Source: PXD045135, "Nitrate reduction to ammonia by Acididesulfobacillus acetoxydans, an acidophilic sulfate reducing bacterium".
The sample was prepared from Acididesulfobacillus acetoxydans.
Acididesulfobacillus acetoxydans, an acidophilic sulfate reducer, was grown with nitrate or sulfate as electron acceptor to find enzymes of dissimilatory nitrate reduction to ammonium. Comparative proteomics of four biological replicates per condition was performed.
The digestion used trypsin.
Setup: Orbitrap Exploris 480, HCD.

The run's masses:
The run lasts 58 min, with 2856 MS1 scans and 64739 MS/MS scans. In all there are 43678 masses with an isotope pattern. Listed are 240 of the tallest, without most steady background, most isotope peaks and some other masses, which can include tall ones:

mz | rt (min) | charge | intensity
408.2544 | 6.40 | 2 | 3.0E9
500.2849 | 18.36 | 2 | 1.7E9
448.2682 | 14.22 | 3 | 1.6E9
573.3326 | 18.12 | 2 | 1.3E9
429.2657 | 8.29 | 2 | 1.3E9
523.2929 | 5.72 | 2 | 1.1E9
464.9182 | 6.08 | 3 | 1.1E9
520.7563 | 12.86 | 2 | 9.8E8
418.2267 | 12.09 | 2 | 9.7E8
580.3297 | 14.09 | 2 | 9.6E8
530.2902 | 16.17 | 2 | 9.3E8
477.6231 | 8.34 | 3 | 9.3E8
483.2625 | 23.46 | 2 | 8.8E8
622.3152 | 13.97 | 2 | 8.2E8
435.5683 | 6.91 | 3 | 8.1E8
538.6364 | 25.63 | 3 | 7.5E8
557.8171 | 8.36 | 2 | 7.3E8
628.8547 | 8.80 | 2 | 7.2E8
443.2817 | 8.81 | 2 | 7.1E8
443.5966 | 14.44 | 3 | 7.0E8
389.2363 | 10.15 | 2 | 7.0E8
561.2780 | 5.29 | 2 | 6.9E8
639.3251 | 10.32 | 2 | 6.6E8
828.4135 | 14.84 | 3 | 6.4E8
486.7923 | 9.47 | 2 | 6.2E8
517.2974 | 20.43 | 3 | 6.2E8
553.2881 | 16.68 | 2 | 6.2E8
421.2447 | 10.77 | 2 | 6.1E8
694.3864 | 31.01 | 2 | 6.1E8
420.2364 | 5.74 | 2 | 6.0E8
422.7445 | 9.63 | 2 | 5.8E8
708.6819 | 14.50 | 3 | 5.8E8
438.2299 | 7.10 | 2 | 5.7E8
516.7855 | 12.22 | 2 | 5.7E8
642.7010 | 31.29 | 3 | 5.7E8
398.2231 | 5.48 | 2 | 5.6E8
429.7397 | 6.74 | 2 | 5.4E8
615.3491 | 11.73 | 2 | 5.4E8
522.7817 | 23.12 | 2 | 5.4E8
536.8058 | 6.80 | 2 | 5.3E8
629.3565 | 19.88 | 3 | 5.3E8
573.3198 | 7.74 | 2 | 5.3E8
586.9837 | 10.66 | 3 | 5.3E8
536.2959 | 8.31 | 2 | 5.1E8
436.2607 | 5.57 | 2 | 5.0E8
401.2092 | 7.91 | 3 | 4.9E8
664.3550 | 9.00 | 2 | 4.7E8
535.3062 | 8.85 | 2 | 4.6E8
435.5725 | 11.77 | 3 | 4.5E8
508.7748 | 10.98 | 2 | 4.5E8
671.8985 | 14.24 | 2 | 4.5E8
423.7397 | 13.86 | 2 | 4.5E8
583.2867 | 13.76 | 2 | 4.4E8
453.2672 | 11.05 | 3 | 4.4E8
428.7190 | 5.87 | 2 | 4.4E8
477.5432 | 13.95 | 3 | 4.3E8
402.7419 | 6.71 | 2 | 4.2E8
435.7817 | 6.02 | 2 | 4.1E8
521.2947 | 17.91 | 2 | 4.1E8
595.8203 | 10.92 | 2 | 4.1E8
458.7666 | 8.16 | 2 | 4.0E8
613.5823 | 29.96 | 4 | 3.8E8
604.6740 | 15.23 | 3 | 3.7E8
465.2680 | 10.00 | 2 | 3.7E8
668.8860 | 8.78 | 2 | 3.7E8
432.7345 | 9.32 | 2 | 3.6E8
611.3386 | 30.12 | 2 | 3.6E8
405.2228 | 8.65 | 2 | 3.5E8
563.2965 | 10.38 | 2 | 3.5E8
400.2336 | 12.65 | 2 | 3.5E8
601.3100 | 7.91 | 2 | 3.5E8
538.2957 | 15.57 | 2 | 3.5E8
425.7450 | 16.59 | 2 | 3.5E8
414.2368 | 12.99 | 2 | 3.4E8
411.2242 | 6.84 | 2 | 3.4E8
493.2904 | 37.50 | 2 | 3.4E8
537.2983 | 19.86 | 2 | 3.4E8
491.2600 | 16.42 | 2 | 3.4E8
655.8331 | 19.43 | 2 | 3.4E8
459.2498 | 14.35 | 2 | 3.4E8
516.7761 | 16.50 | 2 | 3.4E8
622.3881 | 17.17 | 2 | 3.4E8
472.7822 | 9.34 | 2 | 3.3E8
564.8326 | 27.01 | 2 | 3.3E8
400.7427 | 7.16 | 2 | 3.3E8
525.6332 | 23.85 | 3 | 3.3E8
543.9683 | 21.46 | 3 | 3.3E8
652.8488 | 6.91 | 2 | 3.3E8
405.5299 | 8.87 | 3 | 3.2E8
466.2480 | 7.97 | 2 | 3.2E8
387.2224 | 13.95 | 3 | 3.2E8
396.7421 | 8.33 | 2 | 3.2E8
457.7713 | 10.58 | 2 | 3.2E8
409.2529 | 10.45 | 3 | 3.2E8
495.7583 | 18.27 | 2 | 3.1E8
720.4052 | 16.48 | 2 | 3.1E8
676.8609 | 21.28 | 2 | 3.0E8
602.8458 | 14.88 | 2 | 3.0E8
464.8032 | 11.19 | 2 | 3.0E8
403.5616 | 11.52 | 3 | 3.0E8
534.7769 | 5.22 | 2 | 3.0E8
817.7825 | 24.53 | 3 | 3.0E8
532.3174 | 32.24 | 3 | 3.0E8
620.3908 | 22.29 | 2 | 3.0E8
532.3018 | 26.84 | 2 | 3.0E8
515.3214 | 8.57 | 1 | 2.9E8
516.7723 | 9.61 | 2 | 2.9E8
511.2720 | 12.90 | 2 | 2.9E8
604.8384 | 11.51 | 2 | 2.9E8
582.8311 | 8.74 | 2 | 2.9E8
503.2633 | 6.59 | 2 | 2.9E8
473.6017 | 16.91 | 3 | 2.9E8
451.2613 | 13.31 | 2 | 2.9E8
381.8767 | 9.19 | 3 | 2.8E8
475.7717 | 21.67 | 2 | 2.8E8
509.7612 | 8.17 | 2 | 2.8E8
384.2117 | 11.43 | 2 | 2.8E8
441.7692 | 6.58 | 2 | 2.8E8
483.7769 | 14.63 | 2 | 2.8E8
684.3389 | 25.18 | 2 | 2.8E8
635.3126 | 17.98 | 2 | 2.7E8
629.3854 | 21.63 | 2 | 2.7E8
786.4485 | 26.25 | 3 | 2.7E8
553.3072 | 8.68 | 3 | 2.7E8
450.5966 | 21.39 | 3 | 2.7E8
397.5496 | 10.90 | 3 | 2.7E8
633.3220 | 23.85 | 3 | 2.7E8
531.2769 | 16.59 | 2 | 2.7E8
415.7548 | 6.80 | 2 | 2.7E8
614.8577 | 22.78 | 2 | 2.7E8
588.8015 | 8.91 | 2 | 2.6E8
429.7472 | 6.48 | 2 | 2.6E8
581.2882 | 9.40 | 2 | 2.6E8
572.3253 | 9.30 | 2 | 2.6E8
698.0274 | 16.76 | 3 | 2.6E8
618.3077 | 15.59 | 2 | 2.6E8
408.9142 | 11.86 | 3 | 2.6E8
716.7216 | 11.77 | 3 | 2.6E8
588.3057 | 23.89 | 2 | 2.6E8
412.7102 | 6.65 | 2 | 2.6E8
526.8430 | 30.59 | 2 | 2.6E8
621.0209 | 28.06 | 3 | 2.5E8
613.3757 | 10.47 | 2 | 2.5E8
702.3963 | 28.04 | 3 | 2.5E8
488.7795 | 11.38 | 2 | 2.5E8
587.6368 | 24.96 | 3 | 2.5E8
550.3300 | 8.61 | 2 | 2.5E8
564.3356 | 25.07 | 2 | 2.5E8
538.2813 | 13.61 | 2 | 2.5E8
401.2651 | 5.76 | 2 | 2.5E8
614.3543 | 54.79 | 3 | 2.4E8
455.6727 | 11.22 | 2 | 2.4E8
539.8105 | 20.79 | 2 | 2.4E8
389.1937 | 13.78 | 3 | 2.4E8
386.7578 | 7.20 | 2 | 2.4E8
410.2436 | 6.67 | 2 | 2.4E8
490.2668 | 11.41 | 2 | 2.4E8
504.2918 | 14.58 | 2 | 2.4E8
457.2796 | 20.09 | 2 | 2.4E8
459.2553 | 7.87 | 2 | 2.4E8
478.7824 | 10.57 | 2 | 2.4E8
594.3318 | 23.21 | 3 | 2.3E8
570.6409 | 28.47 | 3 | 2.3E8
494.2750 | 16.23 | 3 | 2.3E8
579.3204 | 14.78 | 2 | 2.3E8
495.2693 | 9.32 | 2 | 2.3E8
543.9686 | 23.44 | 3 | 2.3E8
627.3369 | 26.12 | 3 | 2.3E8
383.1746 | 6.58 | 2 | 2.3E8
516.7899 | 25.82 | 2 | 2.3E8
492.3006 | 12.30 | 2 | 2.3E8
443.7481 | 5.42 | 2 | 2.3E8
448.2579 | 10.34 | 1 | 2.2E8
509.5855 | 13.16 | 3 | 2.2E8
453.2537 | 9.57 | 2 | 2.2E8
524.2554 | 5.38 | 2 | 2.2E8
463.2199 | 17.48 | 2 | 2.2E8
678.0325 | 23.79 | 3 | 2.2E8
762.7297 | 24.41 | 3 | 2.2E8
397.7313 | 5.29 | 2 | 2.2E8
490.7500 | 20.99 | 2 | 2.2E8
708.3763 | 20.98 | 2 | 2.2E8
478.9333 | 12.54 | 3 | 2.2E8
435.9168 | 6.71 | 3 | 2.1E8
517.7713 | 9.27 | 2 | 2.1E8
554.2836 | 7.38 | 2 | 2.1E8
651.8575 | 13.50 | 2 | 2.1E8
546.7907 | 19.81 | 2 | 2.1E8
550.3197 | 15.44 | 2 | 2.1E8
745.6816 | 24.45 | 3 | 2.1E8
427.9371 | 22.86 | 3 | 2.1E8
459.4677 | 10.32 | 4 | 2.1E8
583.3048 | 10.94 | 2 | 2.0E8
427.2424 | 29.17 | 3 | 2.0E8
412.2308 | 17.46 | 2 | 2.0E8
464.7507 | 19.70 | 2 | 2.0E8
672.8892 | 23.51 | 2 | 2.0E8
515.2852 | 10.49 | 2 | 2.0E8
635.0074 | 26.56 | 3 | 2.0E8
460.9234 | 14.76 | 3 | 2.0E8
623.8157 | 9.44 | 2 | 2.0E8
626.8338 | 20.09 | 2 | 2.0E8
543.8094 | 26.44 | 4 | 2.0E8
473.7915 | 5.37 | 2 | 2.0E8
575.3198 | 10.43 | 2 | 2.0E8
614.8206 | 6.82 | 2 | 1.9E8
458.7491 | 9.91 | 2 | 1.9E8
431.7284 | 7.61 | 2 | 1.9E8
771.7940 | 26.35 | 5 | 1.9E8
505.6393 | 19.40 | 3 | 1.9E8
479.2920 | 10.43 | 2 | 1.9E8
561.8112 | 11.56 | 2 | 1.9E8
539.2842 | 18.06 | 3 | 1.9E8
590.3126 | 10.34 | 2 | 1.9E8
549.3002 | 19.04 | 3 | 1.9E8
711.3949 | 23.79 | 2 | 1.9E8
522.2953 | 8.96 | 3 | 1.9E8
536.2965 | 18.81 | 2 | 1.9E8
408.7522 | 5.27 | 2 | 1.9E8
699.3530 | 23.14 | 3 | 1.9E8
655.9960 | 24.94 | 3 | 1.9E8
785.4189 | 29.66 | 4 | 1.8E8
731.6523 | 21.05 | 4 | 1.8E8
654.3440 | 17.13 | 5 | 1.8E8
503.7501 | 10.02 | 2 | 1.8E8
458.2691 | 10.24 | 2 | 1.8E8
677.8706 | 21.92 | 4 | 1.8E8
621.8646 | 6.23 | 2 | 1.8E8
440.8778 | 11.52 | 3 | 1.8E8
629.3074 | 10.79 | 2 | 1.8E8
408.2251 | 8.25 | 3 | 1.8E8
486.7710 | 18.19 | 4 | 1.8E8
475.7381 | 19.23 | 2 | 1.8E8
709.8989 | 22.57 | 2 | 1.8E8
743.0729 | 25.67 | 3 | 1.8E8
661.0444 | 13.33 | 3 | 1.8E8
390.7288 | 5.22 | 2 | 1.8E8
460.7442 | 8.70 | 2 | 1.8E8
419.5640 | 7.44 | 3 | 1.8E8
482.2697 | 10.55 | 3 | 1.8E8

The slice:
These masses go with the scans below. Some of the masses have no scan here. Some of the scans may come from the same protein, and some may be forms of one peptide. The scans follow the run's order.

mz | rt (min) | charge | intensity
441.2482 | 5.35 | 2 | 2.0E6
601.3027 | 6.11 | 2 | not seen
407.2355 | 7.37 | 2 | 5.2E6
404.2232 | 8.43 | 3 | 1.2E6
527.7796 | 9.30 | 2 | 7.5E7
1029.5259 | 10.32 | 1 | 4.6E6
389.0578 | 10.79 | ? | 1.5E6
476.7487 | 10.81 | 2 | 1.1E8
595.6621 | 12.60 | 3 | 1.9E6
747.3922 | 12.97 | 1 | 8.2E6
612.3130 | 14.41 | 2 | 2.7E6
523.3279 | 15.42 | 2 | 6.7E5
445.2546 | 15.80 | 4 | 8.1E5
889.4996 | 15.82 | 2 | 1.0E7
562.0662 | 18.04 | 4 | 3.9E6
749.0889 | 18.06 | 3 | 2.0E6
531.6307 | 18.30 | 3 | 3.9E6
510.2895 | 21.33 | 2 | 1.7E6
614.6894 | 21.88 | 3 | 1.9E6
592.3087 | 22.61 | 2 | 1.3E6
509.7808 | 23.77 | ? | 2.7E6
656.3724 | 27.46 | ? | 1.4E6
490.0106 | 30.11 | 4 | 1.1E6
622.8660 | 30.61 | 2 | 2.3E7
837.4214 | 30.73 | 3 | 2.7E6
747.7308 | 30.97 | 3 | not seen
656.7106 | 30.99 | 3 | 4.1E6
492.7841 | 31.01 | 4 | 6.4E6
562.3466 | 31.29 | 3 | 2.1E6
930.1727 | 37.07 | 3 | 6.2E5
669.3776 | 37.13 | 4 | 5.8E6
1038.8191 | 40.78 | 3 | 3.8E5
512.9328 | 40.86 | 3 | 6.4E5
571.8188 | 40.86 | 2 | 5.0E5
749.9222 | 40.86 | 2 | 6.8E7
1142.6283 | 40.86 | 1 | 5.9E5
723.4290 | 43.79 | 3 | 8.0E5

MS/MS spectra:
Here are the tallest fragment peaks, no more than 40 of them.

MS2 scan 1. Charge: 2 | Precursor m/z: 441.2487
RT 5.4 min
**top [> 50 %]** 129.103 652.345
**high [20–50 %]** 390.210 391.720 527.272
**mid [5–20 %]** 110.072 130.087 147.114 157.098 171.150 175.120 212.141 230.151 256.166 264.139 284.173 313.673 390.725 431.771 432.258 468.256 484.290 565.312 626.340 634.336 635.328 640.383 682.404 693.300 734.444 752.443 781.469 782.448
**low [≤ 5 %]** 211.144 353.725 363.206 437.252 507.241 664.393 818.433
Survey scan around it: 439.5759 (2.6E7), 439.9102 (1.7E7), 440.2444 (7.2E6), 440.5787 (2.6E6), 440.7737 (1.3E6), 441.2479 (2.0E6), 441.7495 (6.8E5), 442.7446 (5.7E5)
Rank 1: TKSQYVR, confident, 99%
Source protein: Trimethylamine methyltransferase MttB (DEACI_1266, A0A8S0VWA2)
Assignments: 175.120 is y1; 212.141 is b2-H2O; 230.151 is b2; 390.725 is y6++; 437.252 is y3; 565.312 is y4; 634.336 is y5-H2O; 652.345 is y5

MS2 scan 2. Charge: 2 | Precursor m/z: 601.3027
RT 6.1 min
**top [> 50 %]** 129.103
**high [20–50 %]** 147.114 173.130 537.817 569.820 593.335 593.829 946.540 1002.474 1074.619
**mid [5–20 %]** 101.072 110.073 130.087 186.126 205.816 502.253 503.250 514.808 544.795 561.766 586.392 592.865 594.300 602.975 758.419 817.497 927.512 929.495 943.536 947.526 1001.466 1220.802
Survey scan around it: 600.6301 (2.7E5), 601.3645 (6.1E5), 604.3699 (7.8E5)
Rank 1: no reliable match

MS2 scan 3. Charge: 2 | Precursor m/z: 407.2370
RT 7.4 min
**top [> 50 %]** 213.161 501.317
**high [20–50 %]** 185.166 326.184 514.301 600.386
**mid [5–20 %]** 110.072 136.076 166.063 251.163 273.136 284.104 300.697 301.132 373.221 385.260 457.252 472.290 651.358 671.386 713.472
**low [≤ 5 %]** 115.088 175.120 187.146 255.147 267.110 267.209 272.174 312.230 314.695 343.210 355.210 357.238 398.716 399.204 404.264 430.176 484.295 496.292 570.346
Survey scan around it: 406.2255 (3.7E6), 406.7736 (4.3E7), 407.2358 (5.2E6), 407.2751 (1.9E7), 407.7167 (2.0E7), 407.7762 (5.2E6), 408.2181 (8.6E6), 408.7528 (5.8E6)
Rank 1: AATLNPAR, probable, 90%
Source protein: N-acetylglucosamine-6-phosphate deacetylase (DEACI_2009, A0A8S0W901)
Assignments: 115.088 is a2; 175.120 is y1; 326.184 is y3-NH3; 343.210 is y3; 457.252 is y4; 671.386 is y6

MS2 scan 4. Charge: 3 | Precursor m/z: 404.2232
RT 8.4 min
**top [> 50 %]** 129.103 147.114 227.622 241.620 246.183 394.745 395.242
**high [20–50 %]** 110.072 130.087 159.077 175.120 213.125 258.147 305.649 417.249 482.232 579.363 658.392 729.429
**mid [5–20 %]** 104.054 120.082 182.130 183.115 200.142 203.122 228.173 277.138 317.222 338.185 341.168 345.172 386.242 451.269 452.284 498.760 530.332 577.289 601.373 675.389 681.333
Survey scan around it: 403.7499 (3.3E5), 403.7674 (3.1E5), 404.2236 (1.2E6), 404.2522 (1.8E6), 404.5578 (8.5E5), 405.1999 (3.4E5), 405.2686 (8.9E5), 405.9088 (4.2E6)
Rank 1: RMGHAGAIIER, confident, 99%
Source protein: Succinate--CoA ligase [ADP-forming] subunit alpha (sucD, A0A8S0VX09)
Assignments: 104.054 is immonium M; 110.072 is immonium H; 175.120 is y1; 241.620 is b4++; 277.138 is b5++; 305.649 is b6++; 341.168 is b7++; 345.172 is b3; 417.249 is y3; 482.232 is b4; 530.332 is y4; 601.373 is y5; 658.392 is y6; 681.333 is b7; 729.429 is y7

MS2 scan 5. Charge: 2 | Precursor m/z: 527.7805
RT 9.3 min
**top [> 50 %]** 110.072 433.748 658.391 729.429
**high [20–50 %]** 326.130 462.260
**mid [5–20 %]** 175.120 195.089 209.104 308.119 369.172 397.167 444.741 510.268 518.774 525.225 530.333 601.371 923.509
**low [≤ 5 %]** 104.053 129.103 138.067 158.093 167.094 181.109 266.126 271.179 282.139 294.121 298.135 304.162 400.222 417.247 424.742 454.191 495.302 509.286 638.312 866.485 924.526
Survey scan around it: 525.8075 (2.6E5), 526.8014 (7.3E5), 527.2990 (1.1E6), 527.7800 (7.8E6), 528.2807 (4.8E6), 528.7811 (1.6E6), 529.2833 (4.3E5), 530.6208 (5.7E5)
Relative to scan 4, the neutral mass is about 156.10 Da lighter. Shared peaks include scan 4's y1, y3, y4, y5, y6 and y7. Moved by the same mass: that scan's b4 to 326.130 (b3 here), b7 to 525.225 (b6 here).
Rank 1: MGHAGAIIER, confident, 99%
Source protein: Succinate--CoA ligase [ADP-forming] subunit alpha (sucD, A0A8S0VX09)
Assignments: 104.053 is immonium M; 110.072 is immonium H; 158.093 is y1-NH3; 167.094 is int. GH-CO; 175.120 is y1; 181.109 is int. HA-CO; 195.089 is int. GH; 209.104 is int. HA; 266.126 is int. GHA; 298.135 is a3; 304.162 is y2; 308.119 is b3-H2O; 326.130 is b3; 369.172 is a4; 397.167 is b4; 400.222 is y3-NH3; 417.247 is y3; 424.742 is y8-H2O++; 433.748 is y8++; 454.191 is b5; 462.260 is y9++; 518.774 is p-H2O++; 525.225 is b6; 530.333 is y4; 601.371 is y5; 638.312 is b7; 658.391 is y6; 729.429 is y7; 866.485 is y8; 923.509 is y9

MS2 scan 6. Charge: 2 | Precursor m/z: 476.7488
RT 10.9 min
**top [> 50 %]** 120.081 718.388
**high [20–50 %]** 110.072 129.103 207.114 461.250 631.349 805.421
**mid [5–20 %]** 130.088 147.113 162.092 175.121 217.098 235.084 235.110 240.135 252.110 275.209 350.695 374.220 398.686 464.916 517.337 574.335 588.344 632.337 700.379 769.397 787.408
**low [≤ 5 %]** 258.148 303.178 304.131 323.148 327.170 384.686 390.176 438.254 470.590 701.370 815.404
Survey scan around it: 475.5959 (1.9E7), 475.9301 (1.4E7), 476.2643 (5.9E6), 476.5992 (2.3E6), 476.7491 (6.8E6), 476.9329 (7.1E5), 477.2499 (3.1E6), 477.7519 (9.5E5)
Rank 1: FSSGLSAQR, confident, 99%
Source protein: Succinate--CoA ligase [ADP-forming] subunit alpha (sucD, A0A8S0VX09)
Assignments: 120.081 is immonium F; 175.121 is y1; 207.114 is a2; 217.098 is b2-H2O; 235.110 is b2; 240.135 is int. SGL-H2O; 258.148 is int. SGL; 303.178 is y2; 304.131 is b3-H2O; 350.695 is y7-H2O++; 374.220 is y3; 461.250 is y4; 574.335 is y5; 631.349 is y6; 700.379 is y7-H2O; 701.370 is y7-NH3; 718.388 is y7; 787.408 is y8-H2O; 805.421 is y8

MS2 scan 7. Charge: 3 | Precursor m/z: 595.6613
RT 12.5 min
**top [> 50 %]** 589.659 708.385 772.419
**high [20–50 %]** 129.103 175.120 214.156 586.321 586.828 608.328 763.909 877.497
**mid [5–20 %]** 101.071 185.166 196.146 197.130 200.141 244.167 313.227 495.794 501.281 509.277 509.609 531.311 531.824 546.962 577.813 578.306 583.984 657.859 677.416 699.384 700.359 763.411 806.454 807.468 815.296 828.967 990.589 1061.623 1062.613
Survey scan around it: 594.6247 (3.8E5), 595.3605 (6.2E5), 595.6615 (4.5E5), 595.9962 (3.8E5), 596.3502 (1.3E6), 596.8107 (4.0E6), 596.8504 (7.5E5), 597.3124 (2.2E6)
Rank 1: QIQTVVDRAEAREAAK, probable, 90%
Source protein: Trimethylamine methyltransferase MttB (DEACI_1266, A0A8S0VWA2)
Assignments: 101.071 is a1; 129.103 is y1-H2O; 214.156 is a2; 501.281 is y9++; 589.659 is p-H2O+++; 608.328 is y11++; 657.859 is y12++; 699.384 is y13-H2O++; 708.385 is y13++; 763.411 is y14-H2O++; 763.909 is y14-NH3++; 772.419 is y14++; 828.967 is y15++
Likely co-fragmented peptide: KAIAEGKLFGR, charge 2, m/z 595.36; its peaks: 175.120 is y1; 200.141 is b2; 313.227 is b3; 677.416 is y6; 806.454 is y7; 877.497 is y8

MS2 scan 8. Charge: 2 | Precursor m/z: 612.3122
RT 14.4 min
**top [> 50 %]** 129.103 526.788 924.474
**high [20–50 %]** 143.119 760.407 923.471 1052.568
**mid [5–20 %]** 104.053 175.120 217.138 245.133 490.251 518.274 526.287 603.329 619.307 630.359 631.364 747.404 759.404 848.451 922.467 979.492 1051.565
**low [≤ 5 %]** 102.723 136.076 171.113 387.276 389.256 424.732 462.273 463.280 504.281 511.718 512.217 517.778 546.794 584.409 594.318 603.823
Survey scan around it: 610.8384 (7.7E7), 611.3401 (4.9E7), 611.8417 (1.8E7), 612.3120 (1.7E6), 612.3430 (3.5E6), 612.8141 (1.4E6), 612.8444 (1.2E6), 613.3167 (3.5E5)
Rank 1: MLMTKDDLTR, confident, 99%
Source protein: Cytosolic protein (DEACI_0978, A0A8S0W9E1)
Assignments: 104.053 is immonium M; 175.120 is y1; 217.138 is a2; 245.133 is b2; 389.256 is y3; 424.732 is y7++; 490.251 is y8++; 504.281 is y4; 546.794 is y9++; 619.307 is y5; 747.404 is y6; 848.451 is y7; 979.492 is y8
Likely co-fragmented peptide: GIKYENEVIR, charge 2, m/z 610.84; its peaks: 171.113 is b2; 387.276 is y3; 462.273 is b4; 630.359 is y5; 759.404 is y6; 922.467 is y7

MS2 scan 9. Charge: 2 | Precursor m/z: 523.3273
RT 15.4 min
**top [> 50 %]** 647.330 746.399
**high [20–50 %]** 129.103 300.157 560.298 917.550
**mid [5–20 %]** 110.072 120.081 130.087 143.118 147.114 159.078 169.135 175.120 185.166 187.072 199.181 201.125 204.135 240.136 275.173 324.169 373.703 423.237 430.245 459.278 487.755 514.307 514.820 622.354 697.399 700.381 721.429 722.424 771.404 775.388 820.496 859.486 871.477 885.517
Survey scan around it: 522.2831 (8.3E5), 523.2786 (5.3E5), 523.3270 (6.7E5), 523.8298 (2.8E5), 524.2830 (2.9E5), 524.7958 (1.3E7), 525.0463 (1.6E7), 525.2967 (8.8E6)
Rank 1: KPVVAYLAGK, confident, 99%
Source protein: Succinate--CoA ligase [ADP-forming] subunit alpha (sucD, A0A8S0VX09)
Assignments: 129.103 is y1-H2O; 130.087 is y1-NH3; 147.114 is y1; 204.135 is y2; 275.173 is y3; 459.278 is y9++; 514.820 is p-NH3++; 622.354 is y6; 721.429 is y7; 820.496 is y8; 917.550 is y9
Likely co-fragmented peptide: ADIVSHFTR, charge 2, m/z 523.28; its peaks: 175.120 is y1; 187.072 is b2; 300.157 is b3; 423.237 is y3; 560.298 is y4; 647.330 is y5; 746.399 is y6; 859.486 is y7

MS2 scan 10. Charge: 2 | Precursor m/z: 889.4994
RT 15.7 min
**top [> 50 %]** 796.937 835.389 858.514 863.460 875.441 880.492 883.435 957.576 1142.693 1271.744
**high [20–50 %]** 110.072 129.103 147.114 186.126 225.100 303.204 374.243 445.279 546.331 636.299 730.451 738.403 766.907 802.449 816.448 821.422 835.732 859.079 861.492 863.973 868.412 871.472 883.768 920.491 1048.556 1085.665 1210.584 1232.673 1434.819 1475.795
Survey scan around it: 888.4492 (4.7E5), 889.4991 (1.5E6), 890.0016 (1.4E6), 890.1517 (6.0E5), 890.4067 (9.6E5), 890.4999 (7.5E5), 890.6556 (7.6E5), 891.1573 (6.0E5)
Rank 1: GKGTYEGKVQALTAAGVK, confident, 99%
Source protein: Succinate--CoA ligase [ADP-forming] subunit alpha (sucD, A0A8S0VX09)
Assignments: 129.103 is y1-H2O; 147.114 is y1; 186.126 is b2; 303.204 is y3; 374.243 is y4; 445.279 is y5; 546.331 is y6; 636.299 is b6; 730.451 is y8; 738.403 is b15++; 766.907 is b16++; 796.937 is y16++; 816.448 is b17++; 821.422 is b8; 858.514 is y9; 880.492 is p-H2O++; 920.491 is b9; 957.576 is y10; 1048.556 is b10; 1085.665 is y11; 1142.693 is y12; 1232.673 is b12; 1271.744 is y13; 1434.819 is y14; 1475.795 is b15

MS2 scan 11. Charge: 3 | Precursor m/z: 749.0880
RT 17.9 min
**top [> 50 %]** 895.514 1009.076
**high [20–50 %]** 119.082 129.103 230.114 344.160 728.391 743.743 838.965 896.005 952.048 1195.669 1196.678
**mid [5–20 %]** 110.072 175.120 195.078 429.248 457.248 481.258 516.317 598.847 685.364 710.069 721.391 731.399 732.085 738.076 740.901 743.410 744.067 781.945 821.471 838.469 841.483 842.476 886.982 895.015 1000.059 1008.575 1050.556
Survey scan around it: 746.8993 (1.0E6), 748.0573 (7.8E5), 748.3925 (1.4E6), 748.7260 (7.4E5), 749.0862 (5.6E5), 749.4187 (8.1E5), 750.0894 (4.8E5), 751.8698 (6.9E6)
Rank 1: TQNIINTHKPEKLPDEVLR, confident, 99%
Source protein: Trimethylamine methyltransferase MttB (DEACI_1266, A0A8S0VWA2)
Assignments: 110.072 is immonium H; 175.120 is y1; 230.114 is b2; 344.160 is b3; 429.248 is a4; 457.248 is b4; 481.258 is int. NTHK; 516.317 is y4; 728.391 is y6; 743.410 is p-NH3+++; 838.469 is y14++; 841.483 is y7; 895.015 is y15++; 1000.059 is y17-NH3++; 1008.575 is y17++; 1050.556 is b9; 1195.669 is y10; 1196.678 is y10 M+1

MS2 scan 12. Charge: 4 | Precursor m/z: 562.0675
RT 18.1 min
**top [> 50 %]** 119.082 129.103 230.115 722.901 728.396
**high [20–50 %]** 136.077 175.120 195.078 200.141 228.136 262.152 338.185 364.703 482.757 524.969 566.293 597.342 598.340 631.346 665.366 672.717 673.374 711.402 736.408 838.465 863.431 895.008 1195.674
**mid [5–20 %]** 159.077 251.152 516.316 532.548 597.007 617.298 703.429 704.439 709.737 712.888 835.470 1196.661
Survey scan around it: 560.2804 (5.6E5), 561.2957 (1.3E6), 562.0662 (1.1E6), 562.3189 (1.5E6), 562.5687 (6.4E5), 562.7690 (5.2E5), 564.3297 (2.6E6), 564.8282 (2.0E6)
The same neutral mass as scan 11, in a different charge state and at about the same time. Recurring here: that scan's b2, y1, y4, y6, y10, y14++ and y15++.
Rank 1: TQNIINTHKPEKLPDEVLR, probable, 90%
Source protein: Trimethylamine methyltransferase MttB (DEACI_1266, A0A8S0VWA2)
Assignments: 175.120 is y1; 230.115 is b2; 364.703 is y6++; 516.316 is y4; 597.007 is y15+++; 597.342 is y15+++ M+1; 598.340 is y10++; 631.346 is y5; 672.717 is y17+++; 728.396 is y6; 838.465 is y14++; 895.008 is y15++; 1195.674 is y10

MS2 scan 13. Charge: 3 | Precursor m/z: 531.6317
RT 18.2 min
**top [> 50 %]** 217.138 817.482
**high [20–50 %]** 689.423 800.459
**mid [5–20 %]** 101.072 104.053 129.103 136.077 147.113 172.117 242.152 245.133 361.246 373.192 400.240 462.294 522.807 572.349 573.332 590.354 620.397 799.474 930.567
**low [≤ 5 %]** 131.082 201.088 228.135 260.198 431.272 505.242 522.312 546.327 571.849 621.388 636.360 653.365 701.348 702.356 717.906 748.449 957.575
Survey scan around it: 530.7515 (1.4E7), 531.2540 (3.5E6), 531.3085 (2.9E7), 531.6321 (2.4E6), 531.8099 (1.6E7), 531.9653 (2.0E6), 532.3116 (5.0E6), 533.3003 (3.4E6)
Against scan 10, the neutral mass is about 185.11 Da lighter. Shared peaks include that scan's y1, y6 and y10.
Rank 1: GTYEGKVQALTAAGVK, probable, 90%
Source protein: Succinate--CoA ligase [ADP-forming] subunit alpha (sucD, A0A8S0VX09)
Assignments: 101.072 is immonium Q; 129.103 is y1-H2O; 131.082 is a2; 136.077 is immonium Y; 147.113 is y1; 546.327 is y6; 571.849 is y12++; 572.349 is y12++ M+1; 717.906 is y14++; 957.575 is y10
Likely co-fragmented peptide: MIQVQTTLK, charge 2, m/z 531.31; its peaks: 245.133 is b2; 260.198 is y2; 361.246 is y3; 373.192 is b3; 462.294 is y4; 590.354 is y5; 689.423 is y6; 817.482 is y7; 930.567 is y8

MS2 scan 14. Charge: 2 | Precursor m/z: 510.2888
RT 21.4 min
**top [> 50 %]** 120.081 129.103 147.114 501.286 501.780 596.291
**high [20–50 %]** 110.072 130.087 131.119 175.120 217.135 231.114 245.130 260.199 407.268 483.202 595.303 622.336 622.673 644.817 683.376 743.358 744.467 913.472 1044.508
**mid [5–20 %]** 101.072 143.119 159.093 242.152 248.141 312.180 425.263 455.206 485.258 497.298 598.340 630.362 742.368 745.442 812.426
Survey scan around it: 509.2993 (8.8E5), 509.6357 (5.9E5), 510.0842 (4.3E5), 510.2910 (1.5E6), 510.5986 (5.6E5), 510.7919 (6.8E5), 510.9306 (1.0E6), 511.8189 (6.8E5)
Rank 1: QFSHLFLK, probable, 90%
Source protein: DNA helicase-like protein (DEACI_0032, A0A8S0WR66)
Assignments: 101.072 is a1; 110.072 is immonium H; 120.081 is immonium F; 129.103 is y1-H2O; 130.087 is y1-NH3; 147.114 is y1; 248.141 is a2; 260.199 is y2; 407.268 is y3; 483.202 is b4-NH3; 501.286 is p-H2O++; 501.780 is p-NH3++; 595.303 is b5-H2O; 596.291 is b5-NH3; 742.368 is b6-H2O; 743.358 is b6-NH3

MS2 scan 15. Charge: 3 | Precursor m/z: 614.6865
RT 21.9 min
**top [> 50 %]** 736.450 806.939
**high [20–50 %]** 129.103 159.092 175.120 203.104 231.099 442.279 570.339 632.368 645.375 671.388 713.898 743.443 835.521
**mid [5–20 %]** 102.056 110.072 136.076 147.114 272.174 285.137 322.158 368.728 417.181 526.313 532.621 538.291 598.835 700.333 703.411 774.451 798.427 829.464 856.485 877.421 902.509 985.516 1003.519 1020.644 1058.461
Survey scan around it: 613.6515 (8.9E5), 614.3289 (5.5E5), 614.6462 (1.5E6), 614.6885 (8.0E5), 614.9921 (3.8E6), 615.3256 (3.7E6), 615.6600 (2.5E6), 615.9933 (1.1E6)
Rank 1: KKDVLDQLGAAAETVKR, probable, 90%
Source protein: DNA helicase-like protein (DEACI_0032, A0A8S0WR66)
Assignments: 102.056 is immonium E; 129.103 is b2++; 175.120 is y1; 632.368 is y5; 703.411 is y6; 774.451 is y7; 902.509 is y9
Likely co-fragmented peptide: TEWYNEGKVPLHTLR, charge 3, m/z 614.99; its peaks: 231.099 is b2; 417.181 is b3; 526.313 is y4; 736.450 is y6; 835.521 is y7

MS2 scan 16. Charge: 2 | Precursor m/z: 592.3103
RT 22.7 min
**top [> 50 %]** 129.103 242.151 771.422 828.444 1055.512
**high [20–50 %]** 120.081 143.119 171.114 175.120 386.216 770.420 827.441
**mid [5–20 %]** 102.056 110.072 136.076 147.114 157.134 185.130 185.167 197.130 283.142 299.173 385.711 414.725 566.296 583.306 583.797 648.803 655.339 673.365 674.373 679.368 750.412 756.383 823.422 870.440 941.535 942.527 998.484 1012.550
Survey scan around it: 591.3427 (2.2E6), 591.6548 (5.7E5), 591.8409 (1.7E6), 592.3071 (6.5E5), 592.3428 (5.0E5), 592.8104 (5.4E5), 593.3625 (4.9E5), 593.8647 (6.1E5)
Rank 1: KGQNTFFWR, confident, 99%
Source protein: DNA helicase-like protein (DEACI_0032, A0A8S0WR66)
Assignments: 120.081 is immonium F; 175.120 is y1; 583.306 is p-H2O++; 583.797 is p-NH3++; 655.339 is y4; 756.383 is y5; 823.422 is b7; 870.440 is y6; 998.484 is y7; 1055.512 is y8
Likely co-fragmented peptide: GLALGPGGAELAR, charge 2, m/z 591.34; its peaks: 171.114 is b2; 242.151 is b3; 673.365 is y7; 770.420 is y8; 827.441 is y9

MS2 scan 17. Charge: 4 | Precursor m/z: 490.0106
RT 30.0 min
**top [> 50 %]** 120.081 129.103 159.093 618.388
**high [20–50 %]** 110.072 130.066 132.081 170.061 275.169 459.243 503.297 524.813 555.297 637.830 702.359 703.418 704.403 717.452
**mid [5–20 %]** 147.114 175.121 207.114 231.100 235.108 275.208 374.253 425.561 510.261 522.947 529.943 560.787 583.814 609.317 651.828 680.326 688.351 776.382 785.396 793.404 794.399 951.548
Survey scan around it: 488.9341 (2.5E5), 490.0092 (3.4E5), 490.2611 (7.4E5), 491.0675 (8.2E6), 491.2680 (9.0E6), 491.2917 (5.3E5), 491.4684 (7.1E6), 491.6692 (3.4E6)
Rank 1: WLAHDGLWFQSIEKAR, probable, 90%
Source protein: Cytosolic protein (DEACI_0978, A0A8S0W9E1)
Assignments: 110.072 is immonium H; 120.081 is immonium F; 159.093 is immonium W; 175.121 is y1; 374.253 is y3; 503.297 is y4; 680.326 is b6; 703.418 is y6; 785.396 is y13-NH3++; 793.404 is b7

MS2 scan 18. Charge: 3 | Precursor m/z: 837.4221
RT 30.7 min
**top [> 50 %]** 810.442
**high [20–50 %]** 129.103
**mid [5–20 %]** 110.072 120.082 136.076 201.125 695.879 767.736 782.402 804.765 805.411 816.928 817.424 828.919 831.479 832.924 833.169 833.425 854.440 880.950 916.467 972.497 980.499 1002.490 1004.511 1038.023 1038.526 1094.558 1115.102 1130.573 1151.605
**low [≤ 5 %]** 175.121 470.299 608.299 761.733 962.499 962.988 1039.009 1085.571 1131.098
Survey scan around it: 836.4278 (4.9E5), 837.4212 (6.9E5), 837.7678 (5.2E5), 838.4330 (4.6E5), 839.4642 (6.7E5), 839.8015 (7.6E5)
Rank 1: no reliable match

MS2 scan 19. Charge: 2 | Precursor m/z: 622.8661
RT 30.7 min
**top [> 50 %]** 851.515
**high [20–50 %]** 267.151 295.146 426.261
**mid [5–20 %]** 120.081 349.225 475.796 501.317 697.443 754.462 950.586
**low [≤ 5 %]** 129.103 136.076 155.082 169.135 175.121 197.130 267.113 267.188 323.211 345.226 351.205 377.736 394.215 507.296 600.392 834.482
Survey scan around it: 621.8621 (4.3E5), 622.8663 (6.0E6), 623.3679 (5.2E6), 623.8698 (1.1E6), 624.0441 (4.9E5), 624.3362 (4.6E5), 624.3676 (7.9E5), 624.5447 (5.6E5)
Rank 1: FFVPGPVGVVAR, confident, 99%
Source protein: Succinate--CoA ligase [ADP-forming] subunit alpha (sucD, A0A8S0VX09)
Assignments: 120.081 is immonium F; 155.082 is int. PG; 169.135 is int. VP-CO; 175.121 is y1; 197.130 is int. VP; 267.151 is a2; 295.146 is b2; 345.226 is y3; 349.225 is y7++; 351.205 is int. VPGP; 377.736 is y8++; 394.215 is b3; 426.261 is y9++; 475.796 is y10++; 501.317 is y5; 507.296 is int. PGPVGV; 600.392 is y6; 697.443 is y7; 754.462 is y8; 834.482 is y9-NH3; 851.515 is y9; 950.586 is y10

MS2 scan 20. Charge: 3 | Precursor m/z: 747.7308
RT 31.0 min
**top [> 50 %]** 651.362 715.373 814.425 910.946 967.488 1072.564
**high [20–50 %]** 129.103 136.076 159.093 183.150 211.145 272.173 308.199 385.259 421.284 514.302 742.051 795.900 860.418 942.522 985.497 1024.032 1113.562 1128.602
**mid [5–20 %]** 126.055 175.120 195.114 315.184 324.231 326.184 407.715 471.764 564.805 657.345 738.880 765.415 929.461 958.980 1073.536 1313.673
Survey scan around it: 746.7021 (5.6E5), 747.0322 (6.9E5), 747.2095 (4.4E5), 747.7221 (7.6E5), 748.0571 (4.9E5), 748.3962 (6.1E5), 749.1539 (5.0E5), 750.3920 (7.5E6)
Rank 1: not identified

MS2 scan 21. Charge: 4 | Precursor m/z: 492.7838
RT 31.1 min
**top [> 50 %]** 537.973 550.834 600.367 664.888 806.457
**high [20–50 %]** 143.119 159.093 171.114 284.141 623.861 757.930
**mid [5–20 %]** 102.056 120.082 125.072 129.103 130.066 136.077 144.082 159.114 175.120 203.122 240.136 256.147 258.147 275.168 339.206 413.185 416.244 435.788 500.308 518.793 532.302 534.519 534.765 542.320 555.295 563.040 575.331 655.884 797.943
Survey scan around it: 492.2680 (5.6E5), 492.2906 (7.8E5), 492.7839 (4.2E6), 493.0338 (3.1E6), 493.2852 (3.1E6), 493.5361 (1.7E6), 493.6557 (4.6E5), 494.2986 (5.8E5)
Rank 1: VASVPWEVTELLRQKGR, confident, 99%
Source protein: Succinate--CoA ligase [ADP-forming] subunit alpha (sucD, A0A8S0VX09)
Assignments: 102.056 is immonium E; 143.119 is a2; 159.093 is immonium W; 171.114 is b2; 175.120 is y1; 240.136 is b3-H2O; 256.147 is int. PW-CO; 258.147 is b3; 284.141 is int. PW; 339.206 is b4-H2O; 413.185 is int. PWE; 435.788 is y7++; 500.308 is y8++; 537.973 is y13+++; 542.320 is y9-NH3++; 550.834 is y9++; 600.367 is y10++; 655.884 is y11-H2O++; 664.888 is y11++; 757.930 is y12++; 797.943 is y13-NH3++; 806.457 is y13++

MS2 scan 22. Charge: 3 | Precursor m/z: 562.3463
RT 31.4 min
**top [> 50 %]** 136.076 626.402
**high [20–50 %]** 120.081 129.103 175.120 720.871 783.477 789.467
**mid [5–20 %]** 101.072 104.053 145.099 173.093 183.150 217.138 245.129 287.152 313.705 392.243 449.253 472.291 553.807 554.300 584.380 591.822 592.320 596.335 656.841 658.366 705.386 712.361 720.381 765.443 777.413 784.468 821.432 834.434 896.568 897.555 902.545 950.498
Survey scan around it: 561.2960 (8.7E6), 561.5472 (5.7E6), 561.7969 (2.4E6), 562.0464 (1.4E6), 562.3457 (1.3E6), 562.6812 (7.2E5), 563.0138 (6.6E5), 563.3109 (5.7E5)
Rank 1: TAGKILAQIYPQLLR, probable, 90%
Source protein: Dipicolinic acid synthetase, A subunit (DEACI_0973, A0A8S0WQB5)
Assignments: 101.072 is immonium Q; 136.076 is immonium Y; 145.099 is a2; 173.093 is b2; 175.120 is y1; 313.705 is y5++; 392.243 is b8++; 584.380 is b6; 626.402 is y5; 783.477 is b8; 789.467 is y6; 896.568 is b9; 902.545 is y7

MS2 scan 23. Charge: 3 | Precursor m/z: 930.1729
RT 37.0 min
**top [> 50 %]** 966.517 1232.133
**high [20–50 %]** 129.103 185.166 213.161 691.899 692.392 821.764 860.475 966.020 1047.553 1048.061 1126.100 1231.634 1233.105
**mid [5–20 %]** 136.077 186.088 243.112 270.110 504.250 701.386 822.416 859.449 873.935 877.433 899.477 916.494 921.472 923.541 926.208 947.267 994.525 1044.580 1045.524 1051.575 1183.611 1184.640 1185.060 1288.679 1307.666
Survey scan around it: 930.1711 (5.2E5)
Rank 1: no reliable match

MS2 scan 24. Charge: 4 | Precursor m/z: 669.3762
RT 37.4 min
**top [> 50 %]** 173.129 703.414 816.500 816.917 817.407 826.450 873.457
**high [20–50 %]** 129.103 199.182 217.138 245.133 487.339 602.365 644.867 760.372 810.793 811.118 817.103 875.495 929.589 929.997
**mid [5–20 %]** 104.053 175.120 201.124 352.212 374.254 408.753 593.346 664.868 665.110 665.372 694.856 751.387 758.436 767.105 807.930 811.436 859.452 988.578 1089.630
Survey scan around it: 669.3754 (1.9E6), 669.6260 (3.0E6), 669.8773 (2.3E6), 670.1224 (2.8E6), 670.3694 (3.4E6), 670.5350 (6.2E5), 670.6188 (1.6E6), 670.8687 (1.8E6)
Rank 1: MLMTKDDLTRDQALLLLTDLAKR, confident, 99%
Source protein: Cytosolic protein (DEACI_0978, A0A8S0W9E1)
Assignments: 104.053 is immonium M; 175.120 is y1; 217.138 is a2; 245.133 is b2; 352.212 is y6++; 374.254 is y3; 408.753 is y7++; 487.339 is y4; 602.365 is y5; 664.868 is p-H2O++++; 703.414 is y6; 760.372 is b13++; 767.105 is y20+++; 810.793 is y21+++; 816.500 is y7; 816.917 is b14++; 873.457 is b15++; 929.589 is y8; 929.997 is b16++

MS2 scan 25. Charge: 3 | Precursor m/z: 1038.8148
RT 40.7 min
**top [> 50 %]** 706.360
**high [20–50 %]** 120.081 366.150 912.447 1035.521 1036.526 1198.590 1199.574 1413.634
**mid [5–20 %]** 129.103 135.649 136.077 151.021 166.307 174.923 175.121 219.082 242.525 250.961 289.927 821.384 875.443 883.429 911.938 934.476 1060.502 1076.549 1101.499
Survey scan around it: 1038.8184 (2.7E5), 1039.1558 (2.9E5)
Rank 1: SMFLEGSN(+0.98)VYYGPGPTNTYTLDPFTGER, possible, 45%; or SMFLEGSNVYYGPGPTNTYTLDPFTGER picked at isotope +1, possible, 40%; or something unlisted, unlikely, 15%
The extra dalton could be deamidation or an isotope peak.
Source protein: Trimethylamine methyltransferase MttB (DEACI_1266, A0A8S0VWA2)
Assignments (best match): 120.081 is immonium F; 136.077 is immonium Y; 175.121 is y1; 219.082 is b2; 366.150 is b3; 706.360 is y6; 821.384 is y7; 883.429 is y16++; 911.938 is y17++; 912.447 is y17++ M+1; 934.476 is y8; 1035.521 is y9; 1036.526 is y9 M+1; 1198.590 is y10

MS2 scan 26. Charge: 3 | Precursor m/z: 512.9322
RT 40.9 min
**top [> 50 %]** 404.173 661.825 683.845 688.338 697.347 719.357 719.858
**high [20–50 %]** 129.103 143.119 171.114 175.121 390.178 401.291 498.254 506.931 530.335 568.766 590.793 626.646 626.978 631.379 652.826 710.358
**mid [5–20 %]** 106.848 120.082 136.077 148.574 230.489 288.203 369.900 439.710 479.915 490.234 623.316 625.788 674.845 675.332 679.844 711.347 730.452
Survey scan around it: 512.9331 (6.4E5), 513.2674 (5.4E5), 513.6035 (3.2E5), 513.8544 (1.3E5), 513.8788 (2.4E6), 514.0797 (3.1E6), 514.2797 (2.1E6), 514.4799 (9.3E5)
Relative to scan 21, this peptide measures about 431.33 Da lighter. Shared peaks include that scan's b2 and y1. Moved by the same mass, divided by the ion's charge: that scan's y13++ to 590.793 (y9++ here).
Rank 1: VASVPWEVTELLR + a calcium ion in place of two protons (+37.947 Da) (site open), probable, 90%
Source protein: Succinate--CoA ligase [ADP-forming] subunit alpha (sucD, A0A8S0VX09)
Assignments: 143.119 is a2; 171.114 is b2; 175.121 is y1; 288.203 is y2; 401.291 is y3; 506.931 is p-H2O+++; 530.335 is y4; 590.793 is y9++; 631.379 is y5; 674.845 is y11-H2O++; 675.332 is y11-NH3++; 683.845 is y11++; 710.358 is y12-H2O++; 719.357 is y12++; 719.858 is y12++ M+1; 730.452 is y6

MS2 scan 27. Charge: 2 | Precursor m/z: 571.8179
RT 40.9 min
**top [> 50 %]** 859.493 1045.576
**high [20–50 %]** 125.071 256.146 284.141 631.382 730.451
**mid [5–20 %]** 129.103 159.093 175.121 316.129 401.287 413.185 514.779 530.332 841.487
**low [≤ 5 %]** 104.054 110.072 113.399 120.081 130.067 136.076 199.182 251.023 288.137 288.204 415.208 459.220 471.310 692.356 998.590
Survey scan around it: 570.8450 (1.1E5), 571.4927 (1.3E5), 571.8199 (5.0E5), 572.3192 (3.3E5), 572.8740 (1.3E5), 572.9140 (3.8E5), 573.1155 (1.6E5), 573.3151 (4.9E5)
Against scan 26, this peptide measures about 394.15 Da lighter. The two peak together, so the shorter may have broken off the longer in the ion source. Shared peaks include that scan's y1, y2, y3, y4, y5 and y6.
Rank 1: PWEVTELLR, confident, 99%
Source protein: Succinate--CoA ligase [ADP-forming] subunit alpha (sucD, A0A8S0VX09)
Assignments: 159.093 is immonium W; 175.121 is y1; 256.146 is a2; 284.141 is b2; 288.137 is int. WE-CO; 288.204 is y2; 316.129 is int. WE; 401.287 is y3; 413.185 is b3; 514.779 is y8-NH3++; 530.332 is y4; 631.382 is y5; 730.451 is y6; 841.487 is y7-H2O; 859.493 is y7; 1045.576 is y8

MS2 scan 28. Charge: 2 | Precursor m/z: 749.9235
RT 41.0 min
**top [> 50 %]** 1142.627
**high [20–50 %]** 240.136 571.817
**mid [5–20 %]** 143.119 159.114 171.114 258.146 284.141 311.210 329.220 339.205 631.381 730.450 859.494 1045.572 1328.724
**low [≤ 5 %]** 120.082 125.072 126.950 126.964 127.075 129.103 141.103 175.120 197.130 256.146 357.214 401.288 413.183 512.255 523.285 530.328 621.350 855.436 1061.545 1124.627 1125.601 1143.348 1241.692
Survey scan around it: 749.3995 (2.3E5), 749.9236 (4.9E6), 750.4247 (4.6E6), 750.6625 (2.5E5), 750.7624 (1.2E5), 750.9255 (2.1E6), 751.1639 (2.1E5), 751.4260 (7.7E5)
Against scan 26, this peptide measures about 37.94 Da lighter. The peaks in common include that scan's b2, y1, y3, y4, y5 and y6. Shifted by that mass, divided by the ion's charge: that scan's y9++ to 571.817.
Rank 1: VASVPWEVTELLR, confident, 99%
Source protein: Succinate--CoA ligase [ADP-forming] subunit alpha (sucD, A0A8S0VX09)
Assignments: 143.119 is a2; 171.114 is b2; 175.120 is y1; 197.130 is int. VP; 240.136 is b3-H2O; 256.146 is int. PW-CO; 258.146 is b3; 284.141 is int. PW; 329.220 is a4; 339.205 is b4-H2O; 357.214 is b4; 401.288 is y3; 413.183 is int. PWE; 512.255 is int. VPWE; 523.285 is y8++; 530.328 is y4; 571.817 is y9++; 621.350 is y10++; 631.381 is y5; 730.450 is y6; 859.494 is y7; 1045.572 is y8; 1124.627 is y9-H2O; 1125.601 is y9-NH3; 1142.627 is y9; 1241.692 is y10; 1328.724 is y11

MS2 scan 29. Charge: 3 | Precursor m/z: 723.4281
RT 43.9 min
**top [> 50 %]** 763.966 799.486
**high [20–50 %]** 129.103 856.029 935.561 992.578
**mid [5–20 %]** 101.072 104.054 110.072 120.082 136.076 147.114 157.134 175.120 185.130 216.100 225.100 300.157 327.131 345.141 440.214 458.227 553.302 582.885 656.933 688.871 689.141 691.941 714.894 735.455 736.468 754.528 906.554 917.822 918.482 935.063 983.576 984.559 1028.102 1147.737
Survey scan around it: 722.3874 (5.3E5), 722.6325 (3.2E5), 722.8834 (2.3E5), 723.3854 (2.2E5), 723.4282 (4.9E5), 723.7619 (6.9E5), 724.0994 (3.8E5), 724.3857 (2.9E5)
Rank 1: LADGTIAGSAFPLLQGLRVLR, confident, 99%
Source protein: N-acetylglucosamine-6-phosphate deacetylase (DEACI_2009, A0A8S0W901)
Assignments: 101.072 is immonium Q; 120.082 is immonium F; 157.134 is a2; 175.120 is y1; 185.130 is b2; 216.100 is int. AGS; 300.157 is b3; 345.141 is int. ADGT; 440.214 is b5-H2O; 458.227 is b5; 553.302 is b6-H2O; 582.885 is y10++; 691.941 is y12++; 735.455 is y13++; 763.966 is y14++; 799.486 is y15++; 856.029 is y16++; 906.554 is y17++; 935.063 is y18++; 935.561 is y18++ M+1; 983.576 is y19-H2O++; 992.578 is y19++; 1028.102 is y20++; 1147.737 is y10-NH3

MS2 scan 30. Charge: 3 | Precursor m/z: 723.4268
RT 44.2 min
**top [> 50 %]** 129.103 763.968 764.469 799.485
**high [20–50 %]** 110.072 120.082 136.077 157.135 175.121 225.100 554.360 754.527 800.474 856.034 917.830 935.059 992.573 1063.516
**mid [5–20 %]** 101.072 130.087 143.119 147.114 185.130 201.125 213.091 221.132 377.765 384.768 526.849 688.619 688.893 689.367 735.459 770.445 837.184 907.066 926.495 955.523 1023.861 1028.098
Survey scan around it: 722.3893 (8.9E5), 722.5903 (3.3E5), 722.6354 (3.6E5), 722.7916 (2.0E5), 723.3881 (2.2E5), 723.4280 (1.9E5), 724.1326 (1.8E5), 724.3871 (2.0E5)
The same precursor as scan 29 and at about the same time. The peaks in common include that scan's y1, y13++, y14++, y15++, y16++, y18++, y19++ and y20++.
Rank 1: LADGTIAGSAFPLLQGLRVLR, probable, 90%
Source protein: N-acetylglucosamine-6-phosphate deacetylase (DEACI_2009, A0A8S0W901)
Assignments: 101.072 is immonium Q; 120.082 is immonium F; 157.135 is a2; 175.121 is y1; 185.130 is b2; 735.459 is y13++; 763.968 is y14++; 764.469 is y14++ M+1; 799.485 is y15++; 856.034 is y16++; 935.059 is y18++; 992.573 is y19++; 1028.098 is y20++

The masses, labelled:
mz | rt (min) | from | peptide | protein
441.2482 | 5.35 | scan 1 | TKSQYVR | Trimethylamine methyltransferase MttB (A0A8S0VWA2)
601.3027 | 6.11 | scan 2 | unknown | -
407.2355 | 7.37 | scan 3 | AATLNPAR | N-acetylglucosamine-6-phosphate deacetylase (A0A8S0W901)
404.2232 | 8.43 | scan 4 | RMGHAGAIIER | sucD
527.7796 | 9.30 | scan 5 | MGHAGAIIER | sucD
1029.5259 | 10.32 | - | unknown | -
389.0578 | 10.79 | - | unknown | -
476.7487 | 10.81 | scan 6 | FSSGLSAQR | sucD
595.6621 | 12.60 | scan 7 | QIQTVVDRAEAREAAK | Trimethylamine methyltransferase MttB (A0A8S0VWA2)
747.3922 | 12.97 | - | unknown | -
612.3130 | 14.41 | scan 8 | MLMTKDDLTR | Cytosolic protein (A0A8S0W9E1)
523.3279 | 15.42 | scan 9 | KPVVAYLAGK | sucD
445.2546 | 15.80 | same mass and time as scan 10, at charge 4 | GKGTYEGKVQALTAAGVK | sucD
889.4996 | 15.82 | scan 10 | GKGTYEGKVQALTAAGVK | sucD
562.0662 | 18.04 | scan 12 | TQNIINTHKPEKLPDEVLR | Trimethylamine methyltransferase MttB (A0A8S0VWA2)
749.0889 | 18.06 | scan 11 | TQNIINTHKPEKLPDEVLR | Trimethylamine methyltransferase MttB (A0A8S0VWA2)
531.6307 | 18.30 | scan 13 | GTYEGKVQALTAAGVK | sucD
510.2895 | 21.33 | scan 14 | QFSHLFLK | DNA helicase-like protein (A0A8S0WR66)
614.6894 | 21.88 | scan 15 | KKDVLDQLGAAAETVKR | DNA helicase-like protein (A0A8S0WR66)
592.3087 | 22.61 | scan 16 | KGQNTFFWR | DNA helicase-like protein (A0A8S0WR66)
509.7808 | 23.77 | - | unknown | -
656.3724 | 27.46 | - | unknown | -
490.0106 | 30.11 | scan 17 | WLAHDGLWFQSIEKAR | Cytosolic protein (A0A8S0W9E1)
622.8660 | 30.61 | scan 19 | FFVPGPVGVVAR | sucD
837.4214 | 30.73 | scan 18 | unknown | -
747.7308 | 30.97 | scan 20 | unknown | -
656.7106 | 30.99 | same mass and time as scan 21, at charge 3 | VASVPWEVTELLRQKGR | sucD
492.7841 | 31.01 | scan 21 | VASVPWEVTELLRQKGR | sucD
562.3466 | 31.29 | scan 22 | TAGKILAQIYPQLLR | Dipicolinic acid synthetase, A subunit (A0A8S0WQB5)
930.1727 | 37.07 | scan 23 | unknown | -
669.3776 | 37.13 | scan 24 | MLMTKDDLTRDQALLLLTDLAKR | Cytosolic protein (A0A8S0W9E1)
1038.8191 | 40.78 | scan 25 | SMFLEGSN(+0.98)VYYGPGPTNTYTLDPFTGER (uncertain) | Trimethylamine methyltransferase MttB (A0A8S0VWA2)
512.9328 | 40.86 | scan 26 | VASVPWEVTELLR and a calcium ion in place of two protons (+37.947 Da), position not fixed by the fragments | sucD
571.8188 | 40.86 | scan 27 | PWEVTELLR | sucD
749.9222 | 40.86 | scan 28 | VASVPWEVTELLR | sucD
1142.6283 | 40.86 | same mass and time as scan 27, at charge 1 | PWEVTELLR | sucD
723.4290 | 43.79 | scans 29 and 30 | LADGTIAGSAFPLLQGLRVLR | N-acetylglucosamine-6-phosphate deacetylase (A0A8S0W901)

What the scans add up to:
- Scans 1, 7, 11, 12 and 25: 4 peptides of Trimethylamine methyltransferase MttB (DEACI_1266, A0A8S0VWA2). These scans cover residues 2-8, 94-121 and 455-489 of its 493 residues.
- Scans 3, 29 and 30: 2 peptides of N-acetylglucosamine-6-phosphate deacetylase (DEACI_2009, A0A8S0W901). These scans cover residues 326-346 and 358-365 of its 405 residues.
- Scans 4, 5, 6, 9, 10, 13, 19, 21, 26, 27 and 28: 10 peptides of Succinate--CoA ligase [ADP-forming] subunit alpha (sucD, A0A8S0VX09). These scans cover residues 142-153, 227-236, 243-288 and 298-306 of its 309 residues.
- Scans 8, 17 and 24: 3 peptides of Cytosolic protein (DEACI_0978, A0A8S0W9E1). These scans cover residues 1-39 of its 171 residues.
- Scans 14, 15 and 16: 3 peptides of DNA helicase-like protein (DEACI_0032, A0A8S0WR66). These scans cover residues 750-766, 1873-1880 and 1888-1896 of its 1990 residues.